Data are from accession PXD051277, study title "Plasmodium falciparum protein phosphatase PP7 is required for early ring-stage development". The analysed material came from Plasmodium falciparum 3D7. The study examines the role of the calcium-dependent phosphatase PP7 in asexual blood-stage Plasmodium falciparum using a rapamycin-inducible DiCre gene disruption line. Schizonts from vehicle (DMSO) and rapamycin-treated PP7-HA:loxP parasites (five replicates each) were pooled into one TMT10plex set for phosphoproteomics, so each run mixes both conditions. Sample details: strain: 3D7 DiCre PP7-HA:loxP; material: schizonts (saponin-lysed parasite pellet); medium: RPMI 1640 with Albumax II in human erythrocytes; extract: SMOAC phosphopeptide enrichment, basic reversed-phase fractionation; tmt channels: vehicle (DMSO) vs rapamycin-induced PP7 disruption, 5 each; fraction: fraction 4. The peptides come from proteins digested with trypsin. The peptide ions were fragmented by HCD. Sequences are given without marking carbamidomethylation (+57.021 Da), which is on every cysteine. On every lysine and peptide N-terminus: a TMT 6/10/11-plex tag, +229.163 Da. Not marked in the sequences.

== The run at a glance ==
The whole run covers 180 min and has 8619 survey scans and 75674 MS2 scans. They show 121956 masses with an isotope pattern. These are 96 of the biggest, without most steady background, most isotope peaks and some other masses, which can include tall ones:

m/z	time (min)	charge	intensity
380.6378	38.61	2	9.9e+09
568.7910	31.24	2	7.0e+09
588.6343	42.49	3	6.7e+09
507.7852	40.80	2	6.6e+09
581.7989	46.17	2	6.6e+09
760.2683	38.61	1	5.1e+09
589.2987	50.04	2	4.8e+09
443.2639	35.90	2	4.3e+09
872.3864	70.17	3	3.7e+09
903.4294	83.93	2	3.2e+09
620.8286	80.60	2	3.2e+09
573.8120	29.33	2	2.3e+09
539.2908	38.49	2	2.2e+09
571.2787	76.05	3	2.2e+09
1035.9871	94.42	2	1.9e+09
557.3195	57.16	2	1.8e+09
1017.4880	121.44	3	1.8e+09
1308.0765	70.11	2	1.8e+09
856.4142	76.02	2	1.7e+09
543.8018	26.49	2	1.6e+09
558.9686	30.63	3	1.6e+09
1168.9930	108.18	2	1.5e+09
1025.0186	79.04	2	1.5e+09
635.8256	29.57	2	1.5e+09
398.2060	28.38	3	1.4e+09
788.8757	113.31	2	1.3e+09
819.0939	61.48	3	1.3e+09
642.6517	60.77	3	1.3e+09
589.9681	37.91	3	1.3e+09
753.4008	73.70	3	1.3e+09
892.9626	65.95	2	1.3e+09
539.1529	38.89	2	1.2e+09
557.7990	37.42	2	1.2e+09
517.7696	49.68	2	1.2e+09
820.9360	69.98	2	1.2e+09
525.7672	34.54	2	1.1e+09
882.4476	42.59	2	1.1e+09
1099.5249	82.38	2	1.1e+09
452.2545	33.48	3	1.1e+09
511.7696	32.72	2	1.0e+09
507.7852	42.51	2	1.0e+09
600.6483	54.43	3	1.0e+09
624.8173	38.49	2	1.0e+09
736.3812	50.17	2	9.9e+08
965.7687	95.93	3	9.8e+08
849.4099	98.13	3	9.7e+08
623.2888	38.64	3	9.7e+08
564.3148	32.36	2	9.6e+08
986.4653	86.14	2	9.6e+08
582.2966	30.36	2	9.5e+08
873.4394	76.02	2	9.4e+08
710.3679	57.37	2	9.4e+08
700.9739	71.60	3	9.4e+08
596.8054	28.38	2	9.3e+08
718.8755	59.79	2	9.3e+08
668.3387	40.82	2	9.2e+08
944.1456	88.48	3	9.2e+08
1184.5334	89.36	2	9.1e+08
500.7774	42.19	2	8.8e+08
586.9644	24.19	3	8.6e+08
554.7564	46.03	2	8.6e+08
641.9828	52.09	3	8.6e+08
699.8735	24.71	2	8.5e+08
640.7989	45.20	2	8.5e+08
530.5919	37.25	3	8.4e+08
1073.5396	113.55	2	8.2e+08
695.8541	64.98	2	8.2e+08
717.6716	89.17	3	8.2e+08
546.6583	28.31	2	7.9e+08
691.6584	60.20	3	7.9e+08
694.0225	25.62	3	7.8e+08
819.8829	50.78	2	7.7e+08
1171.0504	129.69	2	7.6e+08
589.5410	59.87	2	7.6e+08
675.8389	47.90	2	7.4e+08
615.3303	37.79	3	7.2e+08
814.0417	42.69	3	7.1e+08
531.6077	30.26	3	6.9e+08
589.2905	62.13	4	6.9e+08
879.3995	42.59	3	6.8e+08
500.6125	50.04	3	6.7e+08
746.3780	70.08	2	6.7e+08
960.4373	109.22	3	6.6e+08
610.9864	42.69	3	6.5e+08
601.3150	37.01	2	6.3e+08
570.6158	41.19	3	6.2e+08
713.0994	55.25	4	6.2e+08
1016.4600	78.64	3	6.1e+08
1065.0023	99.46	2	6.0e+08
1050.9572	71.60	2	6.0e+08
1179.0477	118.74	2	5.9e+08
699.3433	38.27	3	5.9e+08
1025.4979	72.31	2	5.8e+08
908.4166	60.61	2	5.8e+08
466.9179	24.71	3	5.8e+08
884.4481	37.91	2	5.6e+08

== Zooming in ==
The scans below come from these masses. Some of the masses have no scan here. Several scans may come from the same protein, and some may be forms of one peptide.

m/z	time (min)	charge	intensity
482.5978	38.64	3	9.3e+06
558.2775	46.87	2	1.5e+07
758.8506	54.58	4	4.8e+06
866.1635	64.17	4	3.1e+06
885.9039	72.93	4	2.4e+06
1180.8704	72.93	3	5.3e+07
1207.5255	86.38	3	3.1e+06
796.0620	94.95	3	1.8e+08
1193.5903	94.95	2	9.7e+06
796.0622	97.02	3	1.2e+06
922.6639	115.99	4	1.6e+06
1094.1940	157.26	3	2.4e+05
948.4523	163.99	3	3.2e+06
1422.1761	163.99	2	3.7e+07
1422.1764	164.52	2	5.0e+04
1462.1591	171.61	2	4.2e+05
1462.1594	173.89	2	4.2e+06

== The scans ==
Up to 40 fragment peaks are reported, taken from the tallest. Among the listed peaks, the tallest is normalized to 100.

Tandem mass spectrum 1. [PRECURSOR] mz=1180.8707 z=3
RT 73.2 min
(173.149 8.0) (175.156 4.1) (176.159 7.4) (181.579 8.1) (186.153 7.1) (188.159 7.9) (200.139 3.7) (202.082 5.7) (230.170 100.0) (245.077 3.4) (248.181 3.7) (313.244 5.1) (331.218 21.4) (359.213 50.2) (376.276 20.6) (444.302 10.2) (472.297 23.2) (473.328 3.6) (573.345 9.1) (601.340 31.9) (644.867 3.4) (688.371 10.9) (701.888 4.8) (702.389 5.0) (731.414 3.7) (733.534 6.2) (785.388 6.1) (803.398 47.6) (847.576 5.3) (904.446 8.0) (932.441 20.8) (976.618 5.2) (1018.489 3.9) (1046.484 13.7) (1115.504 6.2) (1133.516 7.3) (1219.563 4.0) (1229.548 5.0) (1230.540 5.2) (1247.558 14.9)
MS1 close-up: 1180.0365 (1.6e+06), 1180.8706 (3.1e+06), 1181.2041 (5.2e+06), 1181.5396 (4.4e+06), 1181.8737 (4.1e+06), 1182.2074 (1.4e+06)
Candidate: EIESDENSNIGNINS[+79.9663]DNS[+79.9663]NEENKK
Estimated confidence: high
Source protein: Ribosome quality control complex subunit 2 (PF3D7_1202600, A0A144A0J9)
Labelled peaks:
376.28 y1
733.53 y2
847.58 y3
976.62 y4
359.21 b1
472.30 b2
601.34 b3
688.37 b4
803.40 b5
932.44 b6
1046.48 b7
1133.52 b8
1247.56 b9
644.87 y7-H3PO4++
701.89 y8-H3PO4++
785.39 b5-H2O
1115.50 b8-H2O
1229.55 b9-H2O
1230.54 b9-NH3
331.22 a1
444.30 a2
573.35 a3
904.45 a6
1018.49 a7
1219.56 a9
202.08 int NS
245.08 int DE
230.17 tag ion
702.39 y8-H3PO4++ iso1

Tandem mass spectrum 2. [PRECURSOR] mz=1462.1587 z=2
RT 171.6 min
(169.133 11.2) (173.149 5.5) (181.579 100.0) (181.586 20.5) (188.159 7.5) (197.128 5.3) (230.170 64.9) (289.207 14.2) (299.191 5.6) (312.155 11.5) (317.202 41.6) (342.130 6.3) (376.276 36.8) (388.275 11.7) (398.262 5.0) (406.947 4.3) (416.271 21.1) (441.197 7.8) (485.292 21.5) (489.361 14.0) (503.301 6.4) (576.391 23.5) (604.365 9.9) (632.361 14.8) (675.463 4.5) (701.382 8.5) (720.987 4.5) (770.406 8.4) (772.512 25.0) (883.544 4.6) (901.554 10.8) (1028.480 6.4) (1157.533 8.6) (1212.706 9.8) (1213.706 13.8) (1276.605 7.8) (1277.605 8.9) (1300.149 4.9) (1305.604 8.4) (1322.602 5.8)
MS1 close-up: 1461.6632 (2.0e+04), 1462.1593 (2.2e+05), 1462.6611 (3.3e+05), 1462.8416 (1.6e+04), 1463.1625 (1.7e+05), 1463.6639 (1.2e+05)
Candidate: SVS[+79.9663]FS[+79.9663]S[+79.9663]EEEFIPVDEPVSLK
Estimated confidence: low
Source protein: Ribosome quality control complex subunit 2 (PF3D7_1202600, A0A144A0J9), if the peptide is right
Labelled peaks:
376.28 y1
489.36 y2
576.39 y3
675.46 y4
772.51 y5
901.55 y6
1212.71 y9
317.20 b1
416.27 b2
883.54 y6-H2O
398.26 b2-H2O
485.29 b3-H3PO4
632.36 b4-H3PO4
289.21 a1
388.28 a2
169.13 int PV-CO
197.13 int PV
312.16 int PVD
342.13 int DEP
441.20 int PVDE
230.17 tag ion
1213.71 y9 iso1

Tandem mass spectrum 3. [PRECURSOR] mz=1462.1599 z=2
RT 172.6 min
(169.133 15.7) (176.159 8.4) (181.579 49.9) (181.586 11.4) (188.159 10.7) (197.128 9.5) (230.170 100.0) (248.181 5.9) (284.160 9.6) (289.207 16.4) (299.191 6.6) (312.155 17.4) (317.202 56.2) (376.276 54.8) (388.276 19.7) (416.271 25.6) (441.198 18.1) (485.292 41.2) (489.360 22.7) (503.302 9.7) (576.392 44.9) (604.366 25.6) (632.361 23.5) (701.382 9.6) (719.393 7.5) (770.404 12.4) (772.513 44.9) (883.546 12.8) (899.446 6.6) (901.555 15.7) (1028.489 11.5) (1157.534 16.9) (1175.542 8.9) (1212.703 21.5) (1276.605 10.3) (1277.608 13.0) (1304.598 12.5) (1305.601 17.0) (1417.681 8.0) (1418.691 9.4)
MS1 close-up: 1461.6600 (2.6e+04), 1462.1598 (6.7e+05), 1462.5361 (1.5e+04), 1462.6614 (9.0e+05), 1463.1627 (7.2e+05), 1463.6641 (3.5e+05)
Candidate: unassigned

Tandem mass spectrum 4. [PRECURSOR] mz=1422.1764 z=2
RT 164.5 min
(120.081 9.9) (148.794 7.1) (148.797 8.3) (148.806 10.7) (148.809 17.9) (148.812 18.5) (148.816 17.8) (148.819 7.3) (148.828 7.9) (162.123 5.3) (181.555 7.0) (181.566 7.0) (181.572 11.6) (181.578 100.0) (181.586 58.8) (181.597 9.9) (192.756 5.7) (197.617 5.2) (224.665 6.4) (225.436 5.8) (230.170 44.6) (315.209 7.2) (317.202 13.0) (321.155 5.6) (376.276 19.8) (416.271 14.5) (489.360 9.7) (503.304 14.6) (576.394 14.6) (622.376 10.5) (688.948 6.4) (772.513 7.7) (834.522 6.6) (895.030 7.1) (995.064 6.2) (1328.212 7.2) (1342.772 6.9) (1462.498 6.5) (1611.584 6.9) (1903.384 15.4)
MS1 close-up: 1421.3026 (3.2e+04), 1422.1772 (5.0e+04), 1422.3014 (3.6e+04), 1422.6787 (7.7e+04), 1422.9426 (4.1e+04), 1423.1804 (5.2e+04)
Candidate: SVSFS[+79.9663]S[+79.9663]EEEFIPVDEPVSLK
Estimated confidence: fairly high
Source protein: Ribosome quality control complex subunit 2 (PF3D7_1202600, A0A144A0J9)
Labelled peaks:
376.28 y1
489.36 y2
576.39 y3
772.51 y5
317.20 b1
416.27 b2
503.30 b3
120.08 imm(F)
230.17 tag ion

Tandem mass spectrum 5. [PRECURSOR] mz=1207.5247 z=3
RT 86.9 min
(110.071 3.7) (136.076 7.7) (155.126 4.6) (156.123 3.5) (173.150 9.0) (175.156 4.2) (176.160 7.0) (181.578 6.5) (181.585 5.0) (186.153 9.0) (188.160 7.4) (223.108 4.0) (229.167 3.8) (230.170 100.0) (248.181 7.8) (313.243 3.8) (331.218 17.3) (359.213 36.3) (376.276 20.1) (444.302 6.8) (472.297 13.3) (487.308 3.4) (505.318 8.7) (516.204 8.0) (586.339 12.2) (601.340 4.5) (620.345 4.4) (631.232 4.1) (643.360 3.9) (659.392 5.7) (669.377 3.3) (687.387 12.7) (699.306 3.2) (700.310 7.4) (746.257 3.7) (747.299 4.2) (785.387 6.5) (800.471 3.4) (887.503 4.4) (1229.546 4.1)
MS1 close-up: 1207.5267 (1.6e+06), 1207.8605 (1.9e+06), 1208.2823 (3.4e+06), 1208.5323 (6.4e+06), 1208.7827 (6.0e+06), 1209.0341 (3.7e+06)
Compared with scan 1, this peptide measures about 79.96 Da heavier. The peaks in common include that scan's b1, b2, b3 and y1.
Candidate: EIES[+79.9663]DENSNIGNINS[+79.9663]DNS[+79.9663]NEENKK
Estimated confidence: low
Competing matches: EIESDENS[+79.9663]NIGNINS[+79.9663]DNS[+79.9663]NEENKK [very low]; EIES[+79.9663]DENS[+79.9663]NIGNINS[+79.9663]DNSNEENKK [very low]; EIES[+79.9663]DENS[+79.9663]NIGNINSDNS[+79.9663]NEENKK [very low]
The doubt is over which residue is modified.
Source protein: Ribosome quality control complex subunit 2 (PF3D7_1202600, A0A144A0J9)
Labelled peaks (top candidate):
376.28 y1
359.21 b1
472.30 b2
601.34 b3
785.39 b5-H3PO4
1229.55 b9-H3PO4
331.22 a1
444.30 a2
230.17 tag ion

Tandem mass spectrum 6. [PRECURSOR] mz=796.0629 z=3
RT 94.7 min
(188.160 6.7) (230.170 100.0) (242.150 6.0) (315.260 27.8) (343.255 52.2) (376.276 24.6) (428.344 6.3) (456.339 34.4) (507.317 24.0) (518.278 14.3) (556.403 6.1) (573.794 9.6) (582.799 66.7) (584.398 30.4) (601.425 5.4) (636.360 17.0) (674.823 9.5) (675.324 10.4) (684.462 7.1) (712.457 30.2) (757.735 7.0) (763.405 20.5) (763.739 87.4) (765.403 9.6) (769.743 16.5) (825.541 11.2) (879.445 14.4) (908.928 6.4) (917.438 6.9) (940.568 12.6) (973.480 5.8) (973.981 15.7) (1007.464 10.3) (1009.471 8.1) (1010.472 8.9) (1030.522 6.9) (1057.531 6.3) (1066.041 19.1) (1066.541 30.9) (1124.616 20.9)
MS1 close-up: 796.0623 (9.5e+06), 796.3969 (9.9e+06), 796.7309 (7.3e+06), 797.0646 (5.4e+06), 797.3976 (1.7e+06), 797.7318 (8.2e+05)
Candidate: LLQQIDS[+79.9663]DERNEEMK
Estimated confidence: high
Source protein: Ribosome quality control complex subunit 2 (PF3D7_1202600, A0A144A0J9)
Labelled peaks:
376.28 y1
507.32 y2
636.36 y3
765.40 y4
879.45 y5
518.28 y6++
582.80 y7++
343.26 b1
456.34 b2
584.40 b3
712.46 b4
825.54 b5
940.57 b6
573.79 y7-H2O++
674.82 y9-H3PO4++
973.48 y14-H3PO4++
1124.62 b8-H3PO4
315.26 a1
428.34 a2
556.40 a3
684.46 a4
763.41 parent-H3PO4+++
242.15 int LQ
230.17 tag ion
675.32 y9-H3PO4++ iso1

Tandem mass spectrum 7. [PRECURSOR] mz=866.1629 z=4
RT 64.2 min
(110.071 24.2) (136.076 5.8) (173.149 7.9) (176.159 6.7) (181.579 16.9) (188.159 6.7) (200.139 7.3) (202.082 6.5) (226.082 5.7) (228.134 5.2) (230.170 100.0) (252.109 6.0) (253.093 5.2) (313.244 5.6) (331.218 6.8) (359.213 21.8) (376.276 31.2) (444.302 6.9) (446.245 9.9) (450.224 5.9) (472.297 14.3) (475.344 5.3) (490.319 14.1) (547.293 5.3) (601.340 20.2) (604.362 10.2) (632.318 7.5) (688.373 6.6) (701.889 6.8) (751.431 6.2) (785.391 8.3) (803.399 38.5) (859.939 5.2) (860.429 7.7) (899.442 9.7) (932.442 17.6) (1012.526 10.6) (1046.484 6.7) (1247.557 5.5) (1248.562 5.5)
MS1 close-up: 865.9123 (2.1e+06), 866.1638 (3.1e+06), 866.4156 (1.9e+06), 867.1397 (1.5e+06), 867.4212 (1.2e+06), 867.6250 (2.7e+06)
Candidate: EIESDENSNIGNINSDNS[+79.9663]NEENKK via the M+1 peak
Estimated confidence: medium
Competing matches: EIESDENSNIGNINS[+79.9663]DNSNEENKK via the M+1 peak [very low]
The doubt is over which residue is modified.
Source protein: Ribosome quality control complex subunit 2 (PF3D7_1202600, A0A144A0J9)
Labelled peaks (top candidate):
376.28 y1
359.21 b1
472.30 b2
601.34 b3
688.37 b4
803.40 b5
932.44 b6
1046.48 b7
1247.56 b9
701.89 y8-H3PO4++
859.94 y11-H3PO4++
785.39 b5-H2O
331.22 a1
444.30 a2
230.17 tag ion
1248.56 b9 iso1

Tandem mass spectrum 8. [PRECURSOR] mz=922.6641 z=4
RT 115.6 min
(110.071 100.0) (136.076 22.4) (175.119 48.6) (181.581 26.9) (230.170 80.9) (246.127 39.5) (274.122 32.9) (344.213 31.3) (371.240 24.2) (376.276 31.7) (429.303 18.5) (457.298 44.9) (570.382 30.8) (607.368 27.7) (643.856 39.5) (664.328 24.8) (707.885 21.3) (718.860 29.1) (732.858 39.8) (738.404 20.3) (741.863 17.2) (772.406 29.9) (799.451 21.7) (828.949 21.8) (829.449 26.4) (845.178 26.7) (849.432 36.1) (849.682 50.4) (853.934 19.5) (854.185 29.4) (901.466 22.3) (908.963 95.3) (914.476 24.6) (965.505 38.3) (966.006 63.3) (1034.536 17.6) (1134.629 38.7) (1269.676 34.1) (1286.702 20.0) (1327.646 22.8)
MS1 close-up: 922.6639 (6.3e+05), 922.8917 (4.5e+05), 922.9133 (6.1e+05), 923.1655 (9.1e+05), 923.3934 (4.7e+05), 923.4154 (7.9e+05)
Candidate: RTVS[+79.9663]FS[+79.9663]S[+79.9663]EEEHICIEQPASLYMPRPVR
Estimated confidence: very low
Competing matches: RT[+79.9663]VSFS[+79.9663]S[+79.9663]EEEHICIEQPASLYMPRPVR [very low]; RT[+79.9663]VS[+79.9663]FSS[+79.9663]EEEHICIEQPASLYMPRPVR [very low]; RT[+79.9663]VS[+79.9663]FS[+79.9663]SEEEHICIEQPASLYMPRPVR [very low]
The doubt is over which residue is modified.
Source protein: Ribosome quality control complex subunit 2 (PF3D7_1202600, A0A144A0J9), if the peptide is right
Labelled peaks (top candidate):
175.12 y1
371.24 y3
1286.70 y11
643.86 y11++
707.89 y12++
772.41 y13++
828.95 y14++
908.96 y15++
965.51 y16++
607.37 y5-NH3
738.40 y6-NH3
901.47 y7-NH3
1269.68 y11-NH3
246.13 int IC-CO
274.12 int IC
110.07 imm(H)
136.08 imm(Y)
230.17 tag ion
829.45 y14++ iso1
966.01 y16++ iso1

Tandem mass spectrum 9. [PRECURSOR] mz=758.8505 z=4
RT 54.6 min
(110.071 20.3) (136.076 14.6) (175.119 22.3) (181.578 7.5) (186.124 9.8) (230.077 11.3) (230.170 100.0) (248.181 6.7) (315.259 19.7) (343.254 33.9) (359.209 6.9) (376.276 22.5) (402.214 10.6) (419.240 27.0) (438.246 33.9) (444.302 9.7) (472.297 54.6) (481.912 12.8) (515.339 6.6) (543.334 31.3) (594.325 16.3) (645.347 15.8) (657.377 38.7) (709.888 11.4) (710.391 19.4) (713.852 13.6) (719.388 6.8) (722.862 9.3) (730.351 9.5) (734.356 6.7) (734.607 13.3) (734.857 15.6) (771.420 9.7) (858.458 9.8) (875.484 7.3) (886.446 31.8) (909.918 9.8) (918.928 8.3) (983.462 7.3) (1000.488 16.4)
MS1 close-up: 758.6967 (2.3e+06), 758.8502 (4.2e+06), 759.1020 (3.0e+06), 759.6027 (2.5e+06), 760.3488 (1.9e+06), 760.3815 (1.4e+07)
Candidate: IEANNDNVNYDNRS[+79.9663]NDNVSRPFR
Estimated confidence: medium
Competing matches: IEANNDNVNY[+79.9663]DNRSNDNVSRPFR [very low]
The doubt is over which residue is modified.
Source protein: Ribosome quality control complex subunit 2 (PF3D7_1202600, A0A144A0J9)
Labelled peaks (top candidate):
175.12 y1
419.24 y3
875.48 y7
438.25 y7++
343.25 b1
472.30 b2
543.33 b3
657.38 b4
771.42 b5
886.45 b6
1000.49 b7
402.21 y3-NH3
645.35 y5-NH3
858.46 y7-NH3
983.46 b7-NH3
315.26 a1
444.30 a2
515.34 a3
734.36 parent-H3PO4++++
230.08 int ND
136.08 imm(Y)
230.17 tag ion
734.61 parent-H3PO4++++ iso1
734.86 parent-H3PO4++++ iso2

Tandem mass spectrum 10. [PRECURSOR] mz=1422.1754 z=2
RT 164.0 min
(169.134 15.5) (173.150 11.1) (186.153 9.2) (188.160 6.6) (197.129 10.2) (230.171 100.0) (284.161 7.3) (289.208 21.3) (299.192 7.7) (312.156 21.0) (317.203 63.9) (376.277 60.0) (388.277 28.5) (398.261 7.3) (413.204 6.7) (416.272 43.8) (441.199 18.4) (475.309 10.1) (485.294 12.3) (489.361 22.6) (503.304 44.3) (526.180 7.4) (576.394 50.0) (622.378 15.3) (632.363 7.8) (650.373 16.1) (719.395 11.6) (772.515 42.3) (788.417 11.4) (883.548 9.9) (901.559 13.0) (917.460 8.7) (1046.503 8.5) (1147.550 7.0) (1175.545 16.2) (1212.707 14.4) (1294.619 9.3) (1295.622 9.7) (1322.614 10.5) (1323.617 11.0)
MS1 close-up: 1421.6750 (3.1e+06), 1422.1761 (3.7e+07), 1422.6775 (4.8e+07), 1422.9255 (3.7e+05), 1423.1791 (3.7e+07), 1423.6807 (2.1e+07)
The same precursor as scan 4. The peaks in common include that scan's b1, b2, b3, y1, y2, y3 and y5.
Candidate: SVSFS[+79.9663]S[+79.9663]EEEFIPVDEPVSLK
Estimated confidence: high
Source protein: Ribosome quality control complex subunit 2 (PF3D7_1202600, A0A144A0J9)
Labelled peaks:
376.28 y1
489.36 y2
576.39 y3
772.52 y5
901.56 y6
1212.71 y9
317.20 b1
416.27 b2
503.30 b3
650.37 b4
883.55 y6-H2O
398.26 b2-H2O
485.29 b3-H2O
632.36 b4-H2O
719.40 b5-H3PO4
289.21 a1
388.28 a2
475.31 a3
622.38 a4
169.13 int PV-CO
197.13 int PV
284.16 int PVS
312.16 int PVD
413.20 int EPVS
441.20 int PVDE
230.17 tag ion

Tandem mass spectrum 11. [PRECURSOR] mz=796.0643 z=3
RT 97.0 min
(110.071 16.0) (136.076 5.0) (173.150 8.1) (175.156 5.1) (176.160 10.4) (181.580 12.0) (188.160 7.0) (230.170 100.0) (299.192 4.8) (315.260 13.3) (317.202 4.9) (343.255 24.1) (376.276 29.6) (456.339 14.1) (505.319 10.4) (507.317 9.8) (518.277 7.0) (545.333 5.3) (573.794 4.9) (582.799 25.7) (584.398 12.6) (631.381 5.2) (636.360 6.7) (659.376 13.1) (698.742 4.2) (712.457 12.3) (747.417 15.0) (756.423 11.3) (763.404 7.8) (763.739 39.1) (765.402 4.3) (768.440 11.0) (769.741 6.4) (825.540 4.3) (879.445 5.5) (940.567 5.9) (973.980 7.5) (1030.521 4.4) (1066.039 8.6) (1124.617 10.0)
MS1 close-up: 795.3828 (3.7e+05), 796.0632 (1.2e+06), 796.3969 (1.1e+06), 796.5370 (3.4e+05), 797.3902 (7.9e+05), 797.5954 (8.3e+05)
Same precursor as scan 6, but 2 min later. The peaks in common include that scan's b6, y1, y2, y3, y4, y5, y6++ and y7++.
Candidate: LLQQIDS[+79.9663]DERNEEMK
Estimated confidence: high
Source protein: Ribosome quality control complex subunit 2 (PF3D7_1202600, A0A144A0J9)
Labelled peaks:
376.28 y1
507.32 y2
636.36 y3
765.40 y4
879.45 y5
518.28 y6++
582.80 y7++
343.26 b1
456.34 b2
584.40 b3
712.46 b4
825.54 b5
940.57 b6
573.79 y7-H2O++
1124.62 b8-H3PO4
315.26 a1
763.40 parent-H3PO4+++
230.17 tag ion

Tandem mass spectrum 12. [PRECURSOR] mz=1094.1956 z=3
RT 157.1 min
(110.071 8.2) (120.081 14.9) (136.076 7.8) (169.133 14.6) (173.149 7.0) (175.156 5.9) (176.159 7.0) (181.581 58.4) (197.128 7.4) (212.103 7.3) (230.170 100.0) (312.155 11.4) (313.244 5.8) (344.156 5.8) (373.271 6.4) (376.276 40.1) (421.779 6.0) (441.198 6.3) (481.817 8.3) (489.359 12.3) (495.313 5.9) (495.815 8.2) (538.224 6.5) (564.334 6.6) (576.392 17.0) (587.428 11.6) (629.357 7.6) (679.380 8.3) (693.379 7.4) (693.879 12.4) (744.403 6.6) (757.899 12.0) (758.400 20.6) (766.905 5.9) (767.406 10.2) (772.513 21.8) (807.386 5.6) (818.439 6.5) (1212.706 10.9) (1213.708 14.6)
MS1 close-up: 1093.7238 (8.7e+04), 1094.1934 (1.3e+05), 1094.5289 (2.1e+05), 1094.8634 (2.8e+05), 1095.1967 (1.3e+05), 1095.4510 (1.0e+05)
Candidate: KS[+79.9663]VSFS[+79.9663]S[+79.9663]EEEFIPVDEPVSLK
Estimated confidence: low
Competing matches: KSVS[+79.9663]FS[+79.9663]S[+79.9663]EEEFIPVDEPVSLK [low]
The doubt is over which residue is modified.
Source protein: Ribosome quality control complex subunit 2 (PF3D7_1202600, A0A144A0J9)
Labelled peaks (top candidate):
376.28 y1
489.36 y2
576.39 y3
772.51 y5
1212.71 y9
587.43 b1
421.78 b4-H3PO4++
495.31 b5-H3PO4++
312.16 int PVD
441.20 int PVDE
120.08 imm(F)
230.17 tag ion
1213.71 y9 iso1

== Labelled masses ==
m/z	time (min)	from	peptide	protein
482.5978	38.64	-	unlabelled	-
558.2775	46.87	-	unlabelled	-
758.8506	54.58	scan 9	IEANNDNVNYDNRS[+79.9663]NDNVSRPFR (site uncertain)	Ribosome quality control complex subunit 2 (A0A144A0J9)
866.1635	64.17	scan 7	EIESDENSNIGNINSDNS[+79.9663]NEENKK via the M+1 peak (site uncertain)	Ribosome quality control complex subunit 2 (A0A144A0J9)
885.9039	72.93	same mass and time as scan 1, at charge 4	EIESDENSNIGNINS[+79.9663]DNS[+79.9663]NEENKK	Ribosome quality control complex subunit 2 (A0A144A0J9)
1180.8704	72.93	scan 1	EIESDENSNIGNINS[+79.9663]DNS[+79.9663]NEENKK	Ribosome quality control complex subunit 2 (A0A144A0J9)
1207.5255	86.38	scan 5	EIES[+79.9663]DENSNIGNINS[+79.9663]DNS[+79.9663]NEENKK (site uncertain)	Ribosome quality control complex subunit 2 (A0A144A0J9)
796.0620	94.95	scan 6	LLQQIDS[+79.9663]DERNEEMK	Ribosome quality control complex subunit 2 (A0A144A0J9)
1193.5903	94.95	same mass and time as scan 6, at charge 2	LLQQIDS[+79.9663]DERNEEMK	Ribosome quality control complex subunit 2 (A0A144A0J9)
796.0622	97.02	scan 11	LLQQIDS[+79.9663]DERNEEMK	Ribosome quality control complex subunit 2 (A0A144A0J9)
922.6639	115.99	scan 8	RTVS[+79.9663]FS[+79.9663]S[+79.9663]EEEHICIEQPASLYMPRPVR (only a guess)	Ribosome quality control complex subunit 2 (A0A144A0J9), if the peptide is right
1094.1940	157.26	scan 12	KS[+79.9663]VSFS[+79.9663]S[+79.9663]EEEFIPVDEPVSLK (site uncertain)	Ribosome quality control complex subunit 2 (A0A144A0J9)
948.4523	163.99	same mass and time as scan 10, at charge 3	SVSFS[+79.9663]S[+79.9663]EEEFIPVDEPVSLK	Ribosome quality control complex subunit 2 (A0A144A0J9)
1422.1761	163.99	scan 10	SVSFS[+79.9663]S[+79.9663]EEEFIPVDEPVSLK	Ribosome quality control complex subunit 2 (A0A144A0J9)
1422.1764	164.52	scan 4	SVSFS[+79.9663]S[+79.9663]EEEFIPVDEPVSLK	Ribosome quality control complex subunit 2 (A0A144A0J9)
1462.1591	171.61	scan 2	SVS[+79.9663]FS[+79.9663]S[+79.9663]EEEFIPVDEPVSLK (uncertain)	Ribosome quality control complex subunit 2 (A0A144A0J9), if the peptide is right
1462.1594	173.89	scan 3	unlabelled	-

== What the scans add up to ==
- Scans 1, 4, 5, 6, 7, 9, 10, 11 and 12: 5 peptides of Ribosome quality control complex subunit 2 (PF3D7_1202600, A0A144A0J9). These scans cover residues 1313-1336, 1344-1366, 1507-1527 and 1548-1562 of its 2180 residues. Scans 2 and 8 may belong here too.